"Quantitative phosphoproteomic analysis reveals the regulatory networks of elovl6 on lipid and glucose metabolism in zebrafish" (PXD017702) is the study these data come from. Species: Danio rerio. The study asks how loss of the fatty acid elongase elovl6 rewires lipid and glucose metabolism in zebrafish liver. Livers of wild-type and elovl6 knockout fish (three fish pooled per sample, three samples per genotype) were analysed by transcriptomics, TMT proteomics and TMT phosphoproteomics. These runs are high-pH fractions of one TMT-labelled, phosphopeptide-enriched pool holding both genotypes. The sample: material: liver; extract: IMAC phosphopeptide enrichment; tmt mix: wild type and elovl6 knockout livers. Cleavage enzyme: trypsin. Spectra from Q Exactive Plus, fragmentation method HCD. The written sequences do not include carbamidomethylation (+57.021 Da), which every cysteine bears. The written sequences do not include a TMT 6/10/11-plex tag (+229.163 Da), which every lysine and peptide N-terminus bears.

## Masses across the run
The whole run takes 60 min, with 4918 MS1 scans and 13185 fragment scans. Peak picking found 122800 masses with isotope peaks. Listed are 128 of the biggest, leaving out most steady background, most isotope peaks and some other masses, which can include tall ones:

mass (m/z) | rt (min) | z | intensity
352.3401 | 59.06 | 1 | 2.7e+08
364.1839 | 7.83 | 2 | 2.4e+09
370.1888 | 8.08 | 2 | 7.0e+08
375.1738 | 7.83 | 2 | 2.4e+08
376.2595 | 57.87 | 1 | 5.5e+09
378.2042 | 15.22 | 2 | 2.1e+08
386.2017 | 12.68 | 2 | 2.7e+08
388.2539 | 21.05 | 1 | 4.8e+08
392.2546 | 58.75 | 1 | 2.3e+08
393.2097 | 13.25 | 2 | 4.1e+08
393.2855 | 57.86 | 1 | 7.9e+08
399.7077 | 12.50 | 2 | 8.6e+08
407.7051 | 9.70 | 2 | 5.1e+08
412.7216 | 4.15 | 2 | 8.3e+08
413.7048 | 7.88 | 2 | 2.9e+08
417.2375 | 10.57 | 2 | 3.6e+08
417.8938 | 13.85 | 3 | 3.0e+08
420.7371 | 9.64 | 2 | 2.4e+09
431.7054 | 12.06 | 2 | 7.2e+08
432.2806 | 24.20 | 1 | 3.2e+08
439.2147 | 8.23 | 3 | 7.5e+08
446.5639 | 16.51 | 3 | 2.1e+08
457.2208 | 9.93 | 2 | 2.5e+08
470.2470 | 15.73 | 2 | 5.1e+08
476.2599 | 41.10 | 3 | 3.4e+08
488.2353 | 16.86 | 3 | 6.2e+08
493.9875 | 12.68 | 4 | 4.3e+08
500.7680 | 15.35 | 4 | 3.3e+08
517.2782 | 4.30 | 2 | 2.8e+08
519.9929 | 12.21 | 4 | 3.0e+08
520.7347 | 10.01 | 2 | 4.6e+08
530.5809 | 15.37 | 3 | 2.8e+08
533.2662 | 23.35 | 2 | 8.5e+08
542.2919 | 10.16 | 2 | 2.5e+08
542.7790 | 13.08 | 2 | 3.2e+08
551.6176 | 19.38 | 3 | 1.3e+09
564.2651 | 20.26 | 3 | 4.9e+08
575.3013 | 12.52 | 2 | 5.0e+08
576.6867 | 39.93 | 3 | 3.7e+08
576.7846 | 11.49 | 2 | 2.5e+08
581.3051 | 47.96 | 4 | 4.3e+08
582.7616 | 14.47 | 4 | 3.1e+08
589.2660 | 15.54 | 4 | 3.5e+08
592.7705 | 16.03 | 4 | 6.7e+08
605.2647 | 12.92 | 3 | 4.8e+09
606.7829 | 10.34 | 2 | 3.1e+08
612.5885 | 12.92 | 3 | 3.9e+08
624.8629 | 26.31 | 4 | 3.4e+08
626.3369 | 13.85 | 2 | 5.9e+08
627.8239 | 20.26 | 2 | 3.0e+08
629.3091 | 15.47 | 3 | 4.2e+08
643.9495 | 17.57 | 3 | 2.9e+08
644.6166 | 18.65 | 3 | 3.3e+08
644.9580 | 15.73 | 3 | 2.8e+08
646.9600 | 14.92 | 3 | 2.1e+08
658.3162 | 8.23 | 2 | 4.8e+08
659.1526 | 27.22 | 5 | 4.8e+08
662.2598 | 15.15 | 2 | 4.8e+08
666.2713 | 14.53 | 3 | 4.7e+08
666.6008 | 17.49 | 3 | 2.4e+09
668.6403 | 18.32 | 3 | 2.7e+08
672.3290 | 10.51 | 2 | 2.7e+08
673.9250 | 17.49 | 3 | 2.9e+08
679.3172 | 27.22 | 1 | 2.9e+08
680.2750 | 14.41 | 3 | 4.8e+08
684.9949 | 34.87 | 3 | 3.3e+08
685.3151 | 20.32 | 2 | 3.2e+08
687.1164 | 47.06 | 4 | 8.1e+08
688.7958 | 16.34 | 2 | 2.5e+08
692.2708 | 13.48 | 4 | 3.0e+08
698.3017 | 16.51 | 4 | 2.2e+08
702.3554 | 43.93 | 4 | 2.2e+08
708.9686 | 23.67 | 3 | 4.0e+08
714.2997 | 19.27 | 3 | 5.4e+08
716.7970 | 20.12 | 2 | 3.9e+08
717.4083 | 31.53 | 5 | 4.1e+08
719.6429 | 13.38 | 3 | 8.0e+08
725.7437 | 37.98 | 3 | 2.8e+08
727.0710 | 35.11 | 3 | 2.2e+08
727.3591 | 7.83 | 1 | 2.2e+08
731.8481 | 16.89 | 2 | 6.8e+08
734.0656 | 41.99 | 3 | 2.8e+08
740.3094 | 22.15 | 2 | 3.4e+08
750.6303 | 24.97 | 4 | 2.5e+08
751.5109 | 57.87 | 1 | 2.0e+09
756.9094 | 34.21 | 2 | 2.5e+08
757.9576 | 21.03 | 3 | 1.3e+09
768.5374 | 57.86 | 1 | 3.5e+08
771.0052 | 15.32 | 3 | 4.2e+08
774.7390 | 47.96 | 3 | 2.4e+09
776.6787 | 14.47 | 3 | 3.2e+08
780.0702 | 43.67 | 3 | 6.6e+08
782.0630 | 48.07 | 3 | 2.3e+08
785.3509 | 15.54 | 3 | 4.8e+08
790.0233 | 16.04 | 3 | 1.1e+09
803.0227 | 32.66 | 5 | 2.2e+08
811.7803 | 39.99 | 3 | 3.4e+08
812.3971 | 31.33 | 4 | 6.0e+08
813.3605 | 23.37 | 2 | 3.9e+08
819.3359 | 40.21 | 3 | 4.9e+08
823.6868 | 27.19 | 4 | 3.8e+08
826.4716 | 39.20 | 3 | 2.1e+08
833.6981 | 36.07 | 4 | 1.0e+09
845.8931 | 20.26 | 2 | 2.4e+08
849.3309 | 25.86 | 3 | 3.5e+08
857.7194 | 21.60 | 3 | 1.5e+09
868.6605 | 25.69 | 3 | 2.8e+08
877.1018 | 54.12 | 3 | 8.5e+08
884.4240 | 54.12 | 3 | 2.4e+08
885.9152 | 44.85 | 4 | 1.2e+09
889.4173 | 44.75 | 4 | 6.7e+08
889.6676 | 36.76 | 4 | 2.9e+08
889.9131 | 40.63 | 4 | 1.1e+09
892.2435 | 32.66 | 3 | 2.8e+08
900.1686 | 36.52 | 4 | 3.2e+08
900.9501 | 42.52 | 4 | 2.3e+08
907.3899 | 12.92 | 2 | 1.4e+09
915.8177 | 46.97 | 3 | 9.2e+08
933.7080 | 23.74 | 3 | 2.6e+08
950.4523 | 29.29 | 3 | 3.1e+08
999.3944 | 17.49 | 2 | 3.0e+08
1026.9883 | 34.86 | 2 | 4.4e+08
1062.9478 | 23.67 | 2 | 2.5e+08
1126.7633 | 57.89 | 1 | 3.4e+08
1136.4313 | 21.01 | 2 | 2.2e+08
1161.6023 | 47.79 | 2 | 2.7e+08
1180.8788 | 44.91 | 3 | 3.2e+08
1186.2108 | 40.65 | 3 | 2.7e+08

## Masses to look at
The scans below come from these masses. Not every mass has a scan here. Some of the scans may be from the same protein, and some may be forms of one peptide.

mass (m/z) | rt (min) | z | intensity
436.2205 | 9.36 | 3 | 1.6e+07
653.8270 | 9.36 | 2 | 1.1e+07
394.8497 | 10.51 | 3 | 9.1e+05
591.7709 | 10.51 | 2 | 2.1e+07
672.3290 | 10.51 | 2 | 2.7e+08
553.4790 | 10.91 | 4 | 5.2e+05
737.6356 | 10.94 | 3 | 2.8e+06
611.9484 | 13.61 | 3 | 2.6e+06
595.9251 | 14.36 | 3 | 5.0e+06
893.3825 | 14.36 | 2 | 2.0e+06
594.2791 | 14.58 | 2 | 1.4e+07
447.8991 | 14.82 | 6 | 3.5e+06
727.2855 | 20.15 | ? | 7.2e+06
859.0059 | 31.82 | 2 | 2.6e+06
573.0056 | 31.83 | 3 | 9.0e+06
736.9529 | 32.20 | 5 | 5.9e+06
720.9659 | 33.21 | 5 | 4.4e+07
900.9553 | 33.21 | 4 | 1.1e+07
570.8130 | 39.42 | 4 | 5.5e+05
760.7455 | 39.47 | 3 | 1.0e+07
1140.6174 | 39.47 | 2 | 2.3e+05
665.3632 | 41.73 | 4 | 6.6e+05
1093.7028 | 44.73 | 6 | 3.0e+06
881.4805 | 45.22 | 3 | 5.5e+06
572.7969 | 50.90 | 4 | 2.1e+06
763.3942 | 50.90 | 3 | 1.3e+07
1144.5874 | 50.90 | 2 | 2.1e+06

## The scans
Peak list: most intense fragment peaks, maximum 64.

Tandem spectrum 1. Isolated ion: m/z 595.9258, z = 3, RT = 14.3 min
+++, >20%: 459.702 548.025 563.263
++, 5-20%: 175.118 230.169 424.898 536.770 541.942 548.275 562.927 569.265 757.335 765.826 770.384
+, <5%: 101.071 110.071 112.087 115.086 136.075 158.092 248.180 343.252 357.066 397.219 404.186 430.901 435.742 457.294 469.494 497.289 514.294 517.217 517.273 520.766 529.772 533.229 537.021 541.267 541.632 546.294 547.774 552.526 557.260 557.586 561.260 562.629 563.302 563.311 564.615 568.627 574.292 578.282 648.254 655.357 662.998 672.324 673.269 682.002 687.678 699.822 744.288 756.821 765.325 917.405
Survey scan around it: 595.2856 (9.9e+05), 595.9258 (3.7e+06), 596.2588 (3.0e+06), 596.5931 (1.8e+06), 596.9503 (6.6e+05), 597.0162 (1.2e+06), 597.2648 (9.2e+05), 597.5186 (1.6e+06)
Likeliest peptide: LNES[Phospho]DGGRDENDR, probability 99%
Annotated peaks: 175.118 y1, 404.186 y3, 533.229 y4, 648.254 y5, 459.702 y8^2+, 517.217 y9^2+, 343.252 b1, 457.294 b2, 158.092 y1-17, 673.269 y12-98^2+, 655.357 b4-98, 770.384 b5-98, 520.766 b8-98^2+, 578.282 b9-98^2+, 699.822 b11-98^2+, 757.335 b12-98^2+, 563.263 precursor-98^3+, 112.087 imm(R-17), 230.169 cleaved tag

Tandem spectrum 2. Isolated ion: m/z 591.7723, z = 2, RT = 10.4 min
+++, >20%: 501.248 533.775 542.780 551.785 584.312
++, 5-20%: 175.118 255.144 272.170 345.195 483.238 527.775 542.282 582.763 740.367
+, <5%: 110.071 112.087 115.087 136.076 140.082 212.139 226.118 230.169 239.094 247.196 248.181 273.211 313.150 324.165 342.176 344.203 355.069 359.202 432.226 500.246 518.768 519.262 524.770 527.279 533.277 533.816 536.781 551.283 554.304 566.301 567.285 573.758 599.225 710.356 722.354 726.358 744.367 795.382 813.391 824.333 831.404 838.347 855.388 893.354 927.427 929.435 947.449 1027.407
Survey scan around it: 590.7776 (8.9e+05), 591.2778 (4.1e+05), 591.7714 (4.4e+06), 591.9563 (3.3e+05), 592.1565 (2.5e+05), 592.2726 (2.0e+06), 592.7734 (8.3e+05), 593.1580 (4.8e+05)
Likeliest peptide: DSS[Phospho]PQSPR, probability 99%
Annotated peaks: 175.118 y1, 272.170 y2, 359.202 y3, 584.312 y5, 838.347 y7, 345.195 b1, 432.226 b2, 599.225 b3, 824.333 b5, 255.144 y2-17, 342.176 y3-17, 566.301 y5-18, 567.285 y5-17, 740.367 y7-98, 501.248 b3-98, 726.358 b5-98, 813.391 b6-98, 893.354 b6-18, 542.780 precursor-98^2+, 582.763 precursor-18^2+, 226.118 internal PQ, 313.150 internal PQS, 112.087 imm(R-17), 230.169 cleaved tag

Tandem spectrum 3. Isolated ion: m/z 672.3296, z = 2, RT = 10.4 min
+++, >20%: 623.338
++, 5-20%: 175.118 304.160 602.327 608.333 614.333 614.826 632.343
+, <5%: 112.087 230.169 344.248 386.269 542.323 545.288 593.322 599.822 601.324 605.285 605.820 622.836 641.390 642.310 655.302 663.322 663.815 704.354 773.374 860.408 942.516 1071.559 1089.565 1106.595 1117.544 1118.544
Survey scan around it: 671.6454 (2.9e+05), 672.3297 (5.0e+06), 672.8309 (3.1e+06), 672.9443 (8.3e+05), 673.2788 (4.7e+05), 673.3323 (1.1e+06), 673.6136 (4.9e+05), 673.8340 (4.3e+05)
Likeliest peptide: RSS[Phospho]VATEER, probability 80%; alternatively RS[Phospho]SVATEER, probability 15%
The site of the modification is ambiguous.
Annotated peaks, taking the likeliest candidate: 175.118 y1, 304.160 y2, 605.285 y5, 704.354 y6, 386.269 b1, 773.374 y7-98, 860.408 y8-98, 542.323 b3-98, 641.390 b4-98, 942.516 b7-98, 1071.559 b8-98, 623.338 precursor-98^2+, 663.322 precursor-18^2+, 663.815 precursor-17^2+, 112.087 imm(R-17), 230.169 cleaved tag

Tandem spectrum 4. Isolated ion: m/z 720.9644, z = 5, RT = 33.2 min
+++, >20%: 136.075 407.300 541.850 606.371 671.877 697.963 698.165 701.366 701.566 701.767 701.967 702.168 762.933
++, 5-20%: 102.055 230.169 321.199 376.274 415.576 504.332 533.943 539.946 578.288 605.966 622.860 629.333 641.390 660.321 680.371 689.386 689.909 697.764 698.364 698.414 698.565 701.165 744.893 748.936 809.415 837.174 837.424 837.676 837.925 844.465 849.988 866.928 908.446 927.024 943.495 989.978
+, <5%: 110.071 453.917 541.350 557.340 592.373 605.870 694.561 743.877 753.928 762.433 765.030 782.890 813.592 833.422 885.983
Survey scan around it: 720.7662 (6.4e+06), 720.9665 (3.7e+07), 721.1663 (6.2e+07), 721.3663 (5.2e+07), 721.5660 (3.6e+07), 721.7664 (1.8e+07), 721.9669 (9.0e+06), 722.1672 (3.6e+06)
Likeliest peptide: LLKPGDEPSEYT[Phospho]DEEDMKDHQK, probability 98%
Annotated peaks: 376.274 y1, 504.332 y2, 641.390 y3, 321.199 y3^2+, 557.340 y5^2+, 622.860 y6^2+, 415.576 y6^3+, 680.371 y7^2+, 453.917 y7^3+, 744.893 y8^2+, 809.415 y9^2+, 539.946 y9^3+, 866.928 y10^2+, 578.288 y10^3+, 813.592 b3, 407.300 b3^2+, 541.850 b6^2+, 606.371 b7^2+, 698.414 b9^2+, 762.933 b10^2+, 844.465 b11^2+, 908.446 y11-98^2+, 989.978 y12-98^2+, 753.928 b10-18^2+, 885.983 b12-98^2+, 943.495 b13-98^2+, 701.366 precursor-98^5+, 102.055 imm(E), 110.071 imm(H), 136.075 imm(Y), 230.169 cleaved tag, 701.566 precursor-98^5+ iso1, 701.767 precursor-98^5+ iso2, 701.967 precursor-98^5+ iso3

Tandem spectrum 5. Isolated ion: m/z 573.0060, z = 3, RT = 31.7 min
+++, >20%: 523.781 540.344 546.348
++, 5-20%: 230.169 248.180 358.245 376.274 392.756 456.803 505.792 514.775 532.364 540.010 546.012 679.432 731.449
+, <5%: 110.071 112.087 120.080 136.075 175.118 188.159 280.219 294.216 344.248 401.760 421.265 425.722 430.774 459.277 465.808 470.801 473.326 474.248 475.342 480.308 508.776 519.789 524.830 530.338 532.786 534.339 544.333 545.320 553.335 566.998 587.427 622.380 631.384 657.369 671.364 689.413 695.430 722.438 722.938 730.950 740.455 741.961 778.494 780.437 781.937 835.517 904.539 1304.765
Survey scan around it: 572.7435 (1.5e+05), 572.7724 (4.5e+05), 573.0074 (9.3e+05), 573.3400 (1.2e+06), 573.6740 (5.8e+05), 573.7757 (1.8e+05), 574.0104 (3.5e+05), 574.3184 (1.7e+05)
Likeliest peptide: KQS[Phospho]GVFGVK, probability 99%
Annotated peaks: 376.274 y1, 475.342 y2, 532.364 y3, 679.432 y4, 778.494 y5, 835.517 y6, 587.427 b1, 294.216 b1^2+, 358.245 b2^2+, 519.789 b5^2+, 671.364 b8^2+, 904.539 y7-98, 392.756 b3-98^2+, 421.265 b4-98^2+, 470.801 b5-98^2+, 544.333 b6-98^2+, 622.380 b8-98^2+, 540.344 precursor-98^3+, 566.998 precursor-18^3+, 120.080 imm(F), 230.169 cleaved tag

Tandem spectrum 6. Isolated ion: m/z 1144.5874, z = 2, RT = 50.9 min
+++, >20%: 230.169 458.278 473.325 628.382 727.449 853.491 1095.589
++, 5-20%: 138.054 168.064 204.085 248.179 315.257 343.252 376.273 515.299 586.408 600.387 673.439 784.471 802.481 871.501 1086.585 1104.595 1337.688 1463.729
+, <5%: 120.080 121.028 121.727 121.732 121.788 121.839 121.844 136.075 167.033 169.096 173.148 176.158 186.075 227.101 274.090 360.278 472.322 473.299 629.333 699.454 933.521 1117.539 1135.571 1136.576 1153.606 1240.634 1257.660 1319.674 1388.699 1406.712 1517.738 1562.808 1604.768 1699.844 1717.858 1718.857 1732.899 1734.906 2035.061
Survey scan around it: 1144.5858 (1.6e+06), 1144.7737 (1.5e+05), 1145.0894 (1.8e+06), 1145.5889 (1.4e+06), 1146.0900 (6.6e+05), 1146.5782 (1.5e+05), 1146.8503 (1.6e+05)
Likeliest peptide: LDGLVGS[Phospho]PSGYMESLPK, probability 99%
Annotated peaks: 376.273 y1, 473.325 y2, 586.408 y3, 673.439 y4, 802.481 y5, 933.521 y6, 1153.606 y8, 1240.634 y9, 1337.688 y10, 343.252 b1, 458.278 b2, 515.299 b3, 628.382 b4, 727.449 b5, 784.471 b6, 1136.576 y8-17, 1319.674 y10-18, 1406.712 y11-98, 1463.729 y12-98, 1562.808 y13-98, 1732.899 y15-98, 853.491 b7-98, 1117.539 b9-18, 1257.660 b11-98, 1388.699 b12-98, 1517.738 b13-98, 1604.768 b14-98, 1717.858 b15-98, 315.257 a1, 600.387 a4, 699.454 a5, 1095.589 precursor-98^2+, 136.075 imm(Y), 230.169 cleaved tag, 1718.857 b15-98 iso1

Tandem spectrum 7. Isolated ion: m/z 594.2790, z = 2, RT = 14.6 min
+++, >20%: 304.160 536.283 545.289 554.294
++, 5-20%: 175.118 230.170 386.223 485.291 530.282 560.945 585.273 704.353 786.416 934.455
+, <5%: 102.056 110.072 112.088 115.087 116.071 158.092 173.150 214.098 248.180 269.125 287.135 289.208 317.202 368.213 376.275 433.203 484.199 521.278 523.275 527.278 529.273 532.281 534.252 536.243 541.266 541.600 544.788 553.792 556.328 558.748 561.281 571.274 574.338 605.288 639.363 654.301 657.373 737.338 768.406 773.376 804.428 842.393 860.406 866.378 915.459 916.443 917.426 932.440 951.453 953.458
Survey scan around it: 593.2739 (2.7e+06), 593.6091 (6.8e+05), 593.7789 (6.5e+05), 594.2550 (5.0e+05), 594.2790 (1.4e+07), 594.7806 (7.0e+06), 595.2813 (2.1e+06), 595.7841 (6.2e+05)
Likeliest peptide: SS[Phospho]VATEER, probability 98%
Annotated peaks: 175.118 y1, 304.160 y2, 433.203 y3, 534.252 y4, 605.288 y5, 704.353 y6, 317.202 b1, 484.199 b2, 654.301 b4, 158.092 y1-17, 287.135 y2-17, 773.376 y7-98, 386.223 b2-98, 485.291 b3-98, 556.328 b4-98, 657.373 b5-98, 737.338 b5-18, 786.416 b6-98, 866.378 b6-18, 915.459 b7-98, 289.208 a1, 545.289 precursor-98^2+, 585.273 precursor-18^2+, 102.056 imm(E), 112.088 imm(R-17), 230.170 cleaved tag

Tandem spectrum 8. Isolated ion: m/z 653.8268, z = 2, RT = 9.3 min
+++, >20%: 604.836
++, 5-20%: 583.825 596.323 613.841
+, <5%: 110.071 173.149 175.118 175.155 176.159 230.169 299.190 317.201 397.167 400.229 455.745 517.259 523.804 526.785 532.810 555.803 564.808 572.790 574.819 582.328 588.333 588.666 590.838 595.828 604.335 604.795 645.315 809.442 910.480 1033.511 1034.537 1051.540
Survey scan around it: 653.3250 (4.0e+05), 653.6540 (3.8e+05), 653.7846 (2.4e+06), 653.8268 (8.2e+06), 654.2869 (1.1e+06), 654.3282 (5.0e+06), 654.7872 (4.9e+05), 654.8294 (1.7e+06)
Likeliest peptide: S[Phospho]PQREPQR, probability 90%
Annotated peaks: 175.118 y1, 400.229 y3, 910.480 y7, 455.745 y7^2+, 397.167 b1, 809.442 b5-98, 604.836 precursor-98^2+, 645.315 precursor-17^2+, 230.169 cleaved tag

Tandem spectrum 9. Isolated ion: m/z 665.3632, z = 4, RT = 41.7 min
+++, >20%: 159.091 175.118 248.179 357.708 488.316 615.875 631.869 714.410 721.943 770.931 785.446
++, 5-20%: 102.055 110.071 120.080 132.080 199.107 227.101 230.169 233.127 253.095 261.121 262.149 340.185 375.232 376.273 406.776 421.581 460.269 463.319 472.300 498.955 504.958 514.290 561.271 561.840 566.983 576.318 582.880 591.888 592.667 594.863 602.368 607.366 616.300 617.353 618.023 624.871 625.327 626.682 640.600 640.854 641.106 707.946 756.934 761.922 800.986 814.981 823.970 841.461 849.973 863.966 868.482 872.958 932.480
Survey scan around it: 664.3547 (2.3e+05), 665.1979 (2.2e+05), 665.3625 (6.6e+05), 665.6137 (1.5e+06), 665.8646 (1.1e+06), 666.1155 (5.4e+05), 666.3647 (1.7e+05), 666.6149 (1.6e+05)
Likeliest peptide: RKS[Phospho]LVGTPYWM[Oxidation]APELISR, probability 98%
Annotated peaks: 175.118 y1, 262.149 y2, 375.232 y3, 488.316 y4, 617.353 y5, 714.410 y6, 357.708 y6^2+, 785.446 y7, 932.480 y8, 561.840 b5^2+, 770.931 b9^2+, 514.290 b9^3+, 863.966 b10^2+, 576.318 b10^3+, 625.327 b11^3+, 868.482 y8-64, 406.776 b3-98^2+, 463.319 b4-98^2+, 591.888 b7-98^2+, 631.869 b7-18^2+, 721.943 b9-98^2+, 761.922 b9-18^2+, 814.981 b10-98^2+, 199.107 internal TP, 227.101 internal PE, 233.127 internal PY-28, 261.121 internal PY, 340.185 internal PEL, 102.055 imm(E), 159.091 imm(W), 230.169 cleaved tag

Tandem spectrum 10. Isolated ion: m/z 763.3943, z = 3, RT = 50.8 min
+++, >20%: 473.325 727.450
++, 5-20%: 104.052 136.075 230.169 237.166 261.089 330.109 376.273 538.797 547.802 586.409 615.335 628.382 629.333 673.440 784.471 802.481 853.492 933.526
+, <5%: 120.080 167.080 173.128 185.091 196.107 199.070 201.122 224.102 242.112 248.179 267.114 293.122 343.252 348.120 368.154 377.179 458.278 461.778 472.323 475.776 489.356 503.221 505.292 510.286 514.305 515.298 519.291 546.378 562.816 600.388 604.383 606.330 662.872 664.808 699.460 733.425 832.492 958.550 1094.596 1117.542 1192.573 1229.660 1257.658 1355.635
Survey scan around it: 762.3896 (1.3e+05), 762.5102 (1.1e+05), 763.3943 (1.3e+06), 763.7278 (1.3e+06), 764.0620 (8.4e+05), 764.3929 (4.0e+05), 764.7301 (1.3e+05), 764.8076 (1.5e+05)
Same neutral mass as scan 6, at another charge and at about the same time. Recurring here: scan 6's b5, b6, y1, y2, y3, y4, y5 and y6.
Likeliest peptide: LDGLVGS[Phospho]PSGYMESLPK, probability 98%
Annotated peaks: 376.273 y1, 473.325 y2, 237.166 y2^2+, 586.409 y3, 673.440 y4, 802.481 y5, 933.526 y6, 343.252 b1, 458.278 b2, 515.298 b3, 628.382 b4, 727.450 b5, 784.471 b6, 1192.573 b10, 1355.635 b11, 853.492 b7-98, 1117.542 b9-18, 1094.596 b10-98, 1257.658 b11-98, 600.388 a4, 699.460 a5, 167.080 internal PS-18, 173.128 internal SL-28, 185.091 internal PS, 201.122 internal SL, 224.102 internal PSG-18, 242.112 internal PSG, 261.089 internal ME, 330.109 internal MES-18, 348.120 internal MES, 104.052 imm(M), 136.075 imm(Y), 230.169 cleaved tag

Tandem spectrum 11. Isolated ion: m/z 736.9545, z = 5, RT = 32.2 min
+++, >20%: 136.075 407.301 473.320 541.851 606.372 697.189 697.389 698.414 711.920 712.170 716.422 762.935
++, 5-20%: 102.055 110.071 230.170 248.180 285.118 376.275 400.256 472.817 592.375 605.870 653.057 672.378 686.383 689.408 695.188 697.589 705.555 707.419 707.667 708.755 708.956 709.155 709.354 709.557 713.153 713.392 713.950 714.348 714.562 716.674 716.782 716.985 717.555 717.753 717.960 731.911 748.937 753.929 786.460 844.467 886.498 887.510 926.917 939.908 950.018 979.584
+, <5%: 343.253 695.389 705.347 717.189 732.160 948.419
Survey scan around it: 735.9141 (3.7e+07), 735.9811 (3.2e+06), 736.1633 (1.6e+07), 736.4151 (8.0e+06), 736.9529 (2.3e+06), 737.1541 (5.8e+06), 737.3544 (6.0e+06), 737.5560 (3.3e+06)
Against scan 4, the neutral mass is about 79.95 Da heavier. The peaks in common include that scan's b3^2+, b6^2+, b7^2+ and y1.
Likeliest peptide: LLKPGDEPS[Phospho]EYT[Phospho]DEEDMKDHQK, probability 55%; alternatively LLKPGDEPS[Phospho]EY[Phospho]TDEEDMKDHQK, probability 25%; alternatively LLKPGDEPSEY[Phospho]T[Phospho]DEEDMKDHQK, probability 10%
The site of the modification is ambiguous.
Annotated peaks, taking the likeliest candidate: 376.275 y1, 343.253 b1, 407.301 b3^2+, 541.851 b6^2+, 606.372 b7^2+, 689.408 b9-98^2+, 753.929 b10-98^2+, 102.055 imm(E), 110.071 imm(H), 136.075 imm(Y), 230.170 cleaved tag

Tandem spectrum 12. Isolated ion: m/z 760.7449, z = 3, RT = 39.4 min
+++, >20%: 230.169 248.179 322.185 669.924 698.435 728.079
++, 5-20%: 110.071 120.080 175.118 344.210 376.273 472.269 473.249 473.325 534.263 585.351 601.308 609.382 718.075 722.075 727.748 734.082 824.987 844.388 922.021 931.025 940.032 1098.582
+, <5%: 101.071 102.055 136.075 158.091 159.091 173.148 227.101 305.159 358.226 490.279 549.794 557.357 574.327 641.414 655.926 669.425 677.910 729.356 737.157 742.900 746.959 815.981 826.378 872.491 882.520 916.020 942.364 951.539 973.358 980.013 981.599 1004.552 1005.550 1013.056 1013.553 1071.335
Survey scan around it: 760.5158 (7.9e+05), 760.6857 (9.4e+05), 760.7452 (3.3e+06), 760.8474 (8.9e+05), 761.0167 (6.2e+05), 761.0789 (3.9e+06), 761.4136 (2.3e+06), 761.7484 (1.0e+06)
Likeliest peptide: NQLLPSVKPGSS[Phospho]PDFR, probability 90%; alternatively NQLLPSVKPGS[Phospho]SPDFR, probability 10%
The site of the modification is ambiguous.
Annotated peaks, taking the likeliest candidate: 175.118 y1, 322.185 y2, 534.263 y4, 942.364 y8, 344.210 b1, 472.269 b2, 585.351 b3, 698.435 b4, 882.520 b6, 669.924 b8^2+, 746.959 b10^2+, 980.013 b14^2+, 158.091 y1-17, 305.159 y2-17, 844.388 y8-98, 742.900 y12-98^2+, 824.987 b12-98^2+, 931.025 b14-98^2+, 1004.552 b15-98^2+, 557.357 a3, 728.079 precursor-98^3+, 641.414 internal PSVK, 101.071 imm(Q), 120.080 imm(F), 230.169 cleaved tag

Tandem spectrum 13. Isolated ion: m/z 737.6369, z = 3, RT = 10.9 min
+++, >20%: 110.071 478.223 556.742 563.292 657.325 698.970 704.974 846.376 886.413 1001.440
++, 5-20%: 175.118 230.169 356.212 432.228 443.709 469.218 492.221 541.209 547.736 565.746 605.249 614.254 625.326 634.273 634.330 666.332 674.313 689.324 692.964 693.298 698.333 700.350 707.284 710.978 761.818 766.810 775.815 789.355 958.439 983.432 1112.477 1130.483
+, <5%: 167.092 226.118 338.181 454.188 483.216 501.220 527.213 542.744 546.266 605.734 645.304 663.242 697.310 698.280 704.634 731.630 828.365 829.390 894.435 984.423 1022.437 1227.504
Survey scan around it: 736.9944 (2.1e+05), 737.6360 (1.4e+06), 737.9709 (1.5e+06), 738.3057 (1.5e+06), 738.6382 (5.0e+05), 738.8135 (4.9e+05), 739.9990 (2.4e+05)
Likeliest peptide: SDSGS[Phospho]SGGHEN[Deamidated]GEHPQYR, probability 90%
Annotated peaks: 175.118 y1, 338.181 y2, 563.292 y4, 700.350 y5, 829.390 y6, 886.413 y7, 443.709 y7^2+, 1001.440 y8, 501.220 y8^2+, 1130.483 y9, 565.746 y9^2+, 634.273 y10^2+, 432.228 b2, 541.209 b9^2+, 605.734 b10^2+, 663.242 b11^2+, 546.266 y4-17, 645.304 b5-98, 789.355 b7-98, 846.376 b8-98, 983.432 b9-98, 492.221 b9-98^2+, 1112.477 b10-98, 556.742 b10-98^2+, 1227.504 b11-98, 614.254 b11-98^2+, 707.284 b13-98^2+, 775.815 b14-98^2+, 704.974 precursor-98^3+, 731.630 precursor-18^3+, 226.118 internal PQ, 110.071 imm(H), 230.169 cleaved tag

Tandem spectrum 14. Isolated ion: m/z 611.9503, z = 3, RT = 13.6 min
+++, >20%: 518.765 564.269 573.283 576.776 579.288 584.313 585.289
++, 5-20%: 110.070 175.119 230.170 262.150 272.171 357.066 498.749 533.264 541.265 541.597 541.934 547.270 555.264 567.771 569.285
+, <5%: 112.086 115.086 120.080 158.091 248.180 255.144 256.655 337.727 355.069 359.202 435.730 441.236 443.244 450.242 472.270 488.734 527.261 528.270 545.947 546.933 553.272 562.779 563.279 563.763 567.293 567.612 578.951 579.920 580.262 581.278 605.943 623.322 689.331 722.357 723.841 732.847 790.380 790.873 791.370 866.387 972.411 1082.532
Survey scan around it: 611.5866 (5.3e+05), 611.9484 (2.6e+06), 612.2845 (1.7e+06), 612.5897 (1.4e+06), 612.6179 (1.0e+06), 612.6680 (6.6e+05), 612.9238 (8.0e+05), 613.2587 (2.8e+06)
Against scan 2, the neutral mass is about 651.30 Da heavier. Shared peaks include scan 2's y1, y2, y3 and y5.
Likeliest peptide: SSYTGRDSS[Phospho]PQSPR, probability 60%; alternatively SSYTGRDS[Phospho]SPQSPR, probability 40%
The site of the modification is ambiguous.
Annotated peaks, taking the likeliest candidate: 175.119 y1, 272.171 y2, 359.202 y3, 584.313 y5, 567.293 b3, 441.236 b6^2+, 498.749 b7^2+, 158.091 y1-17, 255.144 y2-17, 585.289 y11-98^2+, 533.264 b8-18^2+, 576.776 b9-98^2+, 689.331 b11-98^2+, 732.847 b12-98^2+, 579.288 precursor-98^3+, 605.943 precursor-18^3+, 112.086 imm(R-17), 230.170 cleaved tag

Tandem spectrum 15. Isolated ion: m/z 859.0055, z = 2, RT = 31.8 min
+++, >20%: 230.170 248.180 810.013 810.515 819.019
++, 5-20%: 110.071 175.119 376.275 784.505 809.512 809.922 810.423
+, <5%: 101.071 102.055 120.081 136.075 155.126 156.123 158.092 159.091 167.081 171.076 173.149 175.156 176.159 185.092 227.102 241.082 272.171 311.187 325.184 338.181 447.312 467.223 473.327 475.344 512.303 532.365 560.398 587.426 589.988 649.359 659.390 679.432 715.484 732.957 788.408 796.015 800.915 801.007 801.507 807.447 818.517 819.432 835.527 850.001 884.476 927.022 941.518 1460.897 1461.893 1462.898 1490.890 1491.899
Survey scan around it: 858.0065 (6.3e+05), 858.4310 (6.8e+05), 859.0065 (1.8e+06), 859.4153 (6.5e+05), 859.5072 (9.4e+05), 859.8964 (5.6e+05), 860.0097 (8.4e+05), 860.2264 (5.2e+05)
The same neutral mass as scan 5, in a different charge state and at about the same time. The peaks in common include scan 5's b1, y1, y2, y3, y4 and y6.
Likeliest peptide: KQS[Phospho]GVFGVK, probability 99%
Annotated peaks: 376.275 y1, 475.344 y2, 532.365 y3, 679.432 y4, 835.527 y6, 587.426 b1, 715.484 b2, 784.505 b3-98, 810.013 precursor-98^2+, 850.001 precursor-18^2+, 101.071 imm(Q), 120.081 imm(F), 230.170 cleaved tag, 810.515 precursor-98^2+ iso1

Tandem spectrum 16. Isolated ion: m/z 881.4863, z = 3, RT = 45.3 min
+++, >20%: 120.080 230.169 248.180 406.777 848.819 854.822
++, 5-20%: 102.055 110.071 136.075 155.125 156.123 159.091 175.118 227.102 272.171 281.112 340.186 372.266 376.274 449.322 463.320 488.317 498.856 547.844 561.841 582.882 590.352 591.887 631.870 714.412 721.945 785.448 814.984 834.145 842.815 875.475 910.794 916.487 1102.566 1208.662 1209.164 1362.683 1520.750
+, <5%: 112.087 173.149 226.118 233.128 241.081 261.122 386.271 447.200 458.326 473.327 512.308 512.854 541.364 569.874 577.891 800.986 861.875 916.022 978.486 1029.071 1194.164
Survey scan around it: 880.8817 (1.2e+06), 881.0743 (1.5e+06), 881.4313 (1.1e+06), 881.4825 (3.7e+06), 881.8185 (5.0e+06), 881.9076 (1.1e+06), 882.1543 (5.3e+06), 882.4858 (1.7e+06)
Against scan 9, the neutral mass is about 15.99 Da lighter. The peaks in common include that scan's b5^2+, y1, y4, y6 and y7. Shifted by that mass: that scan's y8 to 916.487.
Likeliest peptide: RKS[Phospho]LVGTPYWMAPELISR, probability 90%
Annotated peaks: 175.118 y1, 488.317 y4, 714.412 y6, 785.448 y7, 916.487 y8, 1102.566 y9, 1362.683 y11, 1520.750 y13, 386.271 b1, 372.266 b2^2+, 512.308 b4^2+, 561.841 b5^2+, 590.352 b6^2+, 406.777 b3-98^2+, 463.320 b4-98^2+, 512.854 b5-98^2+, 541.364 b6-98^2+, 591.887 b7-98^2+, 631.870 b7-18^2+, 721.945 b9-98^2+, 814.984 b10-98^2+, 916.022 b12-98^2+, 1029.071 b14-98^2+, 848.819 precursor-98^3+, 875.475 precursor-18^3+, 227.102 internal PE, 233.128 internal PY-28, 261.122 internal PY, 340.186 internal PEL, 447.200 internal PYW, 102.055 imm(E), 112.087 imm(R-17), 136.075 imm(Y), 159.091 imm(W), 230.169 cleaved tag

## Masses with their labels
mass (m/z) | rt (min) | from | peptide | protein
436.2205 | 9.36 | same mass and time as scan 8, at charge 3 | S[Phospho]PQREPQR | pak4
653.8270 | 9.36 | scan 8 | S[Phospho]PQREPQR | pak4
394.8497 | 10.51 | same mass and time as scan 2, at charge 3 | DSS[Phospho]PQSPR | pak4
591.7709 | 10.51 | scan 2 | DSS[Phospho]PQSPR | pak4
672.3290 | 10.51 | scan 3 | RSS[Phospho]VATEER (site uncertain) | iqgap2
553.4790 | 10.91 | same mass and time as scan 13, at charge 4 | SDSGS[Phospho]SGGHEN[Deamidated]GEHPQYR | pak4
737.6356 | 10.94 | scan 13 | SDSGS[Phospho]SGGHEN[Deamidated]GEHPQYR | pak4
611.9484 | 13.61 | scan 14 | SSYTGRDSS[Phospho]PQSPR (site uncertain) | pak4
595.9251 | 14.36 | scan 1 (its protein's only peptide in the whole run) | LNES[Phospho]DGGRDENDR | taf7 (rests on one peptide)
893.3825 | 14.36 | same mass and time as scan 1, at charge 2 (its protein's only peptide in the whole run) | LNES[Phospho]DGGRDENDR | taf7 (rests on one peptide)
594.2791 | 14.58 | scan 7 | SS[Phospho]VATEER | iqgap2
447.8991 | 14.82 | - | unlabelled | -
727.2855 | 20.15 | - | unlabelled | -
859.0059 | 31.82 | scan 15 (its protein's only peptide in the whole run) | KQS[Phospho]GVFGVK | si:dkey-91m11.5 (rests on one peptide)
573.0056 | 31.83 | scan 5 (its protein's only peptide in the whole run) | KQS[Phospho]GVFGVK | si:dkey-91m11.5 (rests on one peptide)
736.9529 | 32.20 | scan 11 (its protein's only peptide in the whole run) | LLKPGDEPS[Phospho]EYT[Phospho]DEEDMKDHQK (site uncertain) | pgrmc2 (rests on one peptide)
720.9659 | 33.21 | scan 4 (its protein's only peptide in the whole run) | LLKPGDEPSEYT[Phospho]DEEDMKDHQK | pgrmc2 (rests on one peptide)
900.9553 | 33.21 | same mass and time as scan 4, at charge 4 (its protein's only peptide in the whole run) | LLKPGDEPSEYT[Phospho]DEEDMKDHQK | pgrmc2 (rests on one peptide)
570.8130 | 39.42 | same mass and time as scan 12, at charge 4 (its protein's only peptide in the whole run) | NQLLPSVKPGSS[Phospho]PDFR (site uncertain) | cnot10 (rests on one peptide)
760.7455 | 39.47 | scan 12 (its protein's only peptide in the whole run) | NQLLPSVKPGSS[Phospho]PDFR (site uncertain) | cnot10 (rests on one peptide)
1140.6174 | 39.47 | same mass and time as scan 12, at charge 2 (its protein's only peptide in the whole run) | NQLLPSVKPGSS[Phospho]PDFR (site uncertain) | cnot10 (rests on one peptide)
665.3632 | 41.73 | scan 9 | RKS[Phospho]LVGTPYWM[Oxidation]APELISR | pak4
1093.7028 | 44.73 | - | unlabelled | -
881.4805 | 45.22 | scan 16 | RKS[Phospho]LVGTPYWMAPELISR | pak4
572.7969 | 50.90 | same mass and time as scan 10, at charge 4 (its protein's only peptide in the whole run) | LDGLVGS[Phospho]PSGYMESLPK | nap1l1 (rests on one peptide)
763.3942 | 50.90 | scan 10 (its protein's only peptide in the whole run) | LDGLVGS[Phospho]PSGYMESLPK | nap1l1 (rests on one peptide)
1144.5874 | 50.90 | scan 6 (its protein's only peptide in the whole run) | LDGLVGS[Phospho]PSGYMESLPK | nap1l1 (rests on one peptide)

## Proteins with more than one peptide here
- Scans 2, 8, 9, 13, 14 and 16: 5 peptides of non-specific serine/threonine protein kinase (pak4, F1QZR2). These scans cover residues 110-127, 220-233, 364-371 and 545-562 of its 664 residues.
- Scans 3 and 7: 2 peptides of IQ motif-containing GTPase-activating protein 2 (iqgap2, A2CE93). These scans cover residues 286-294 of its 1680 residues.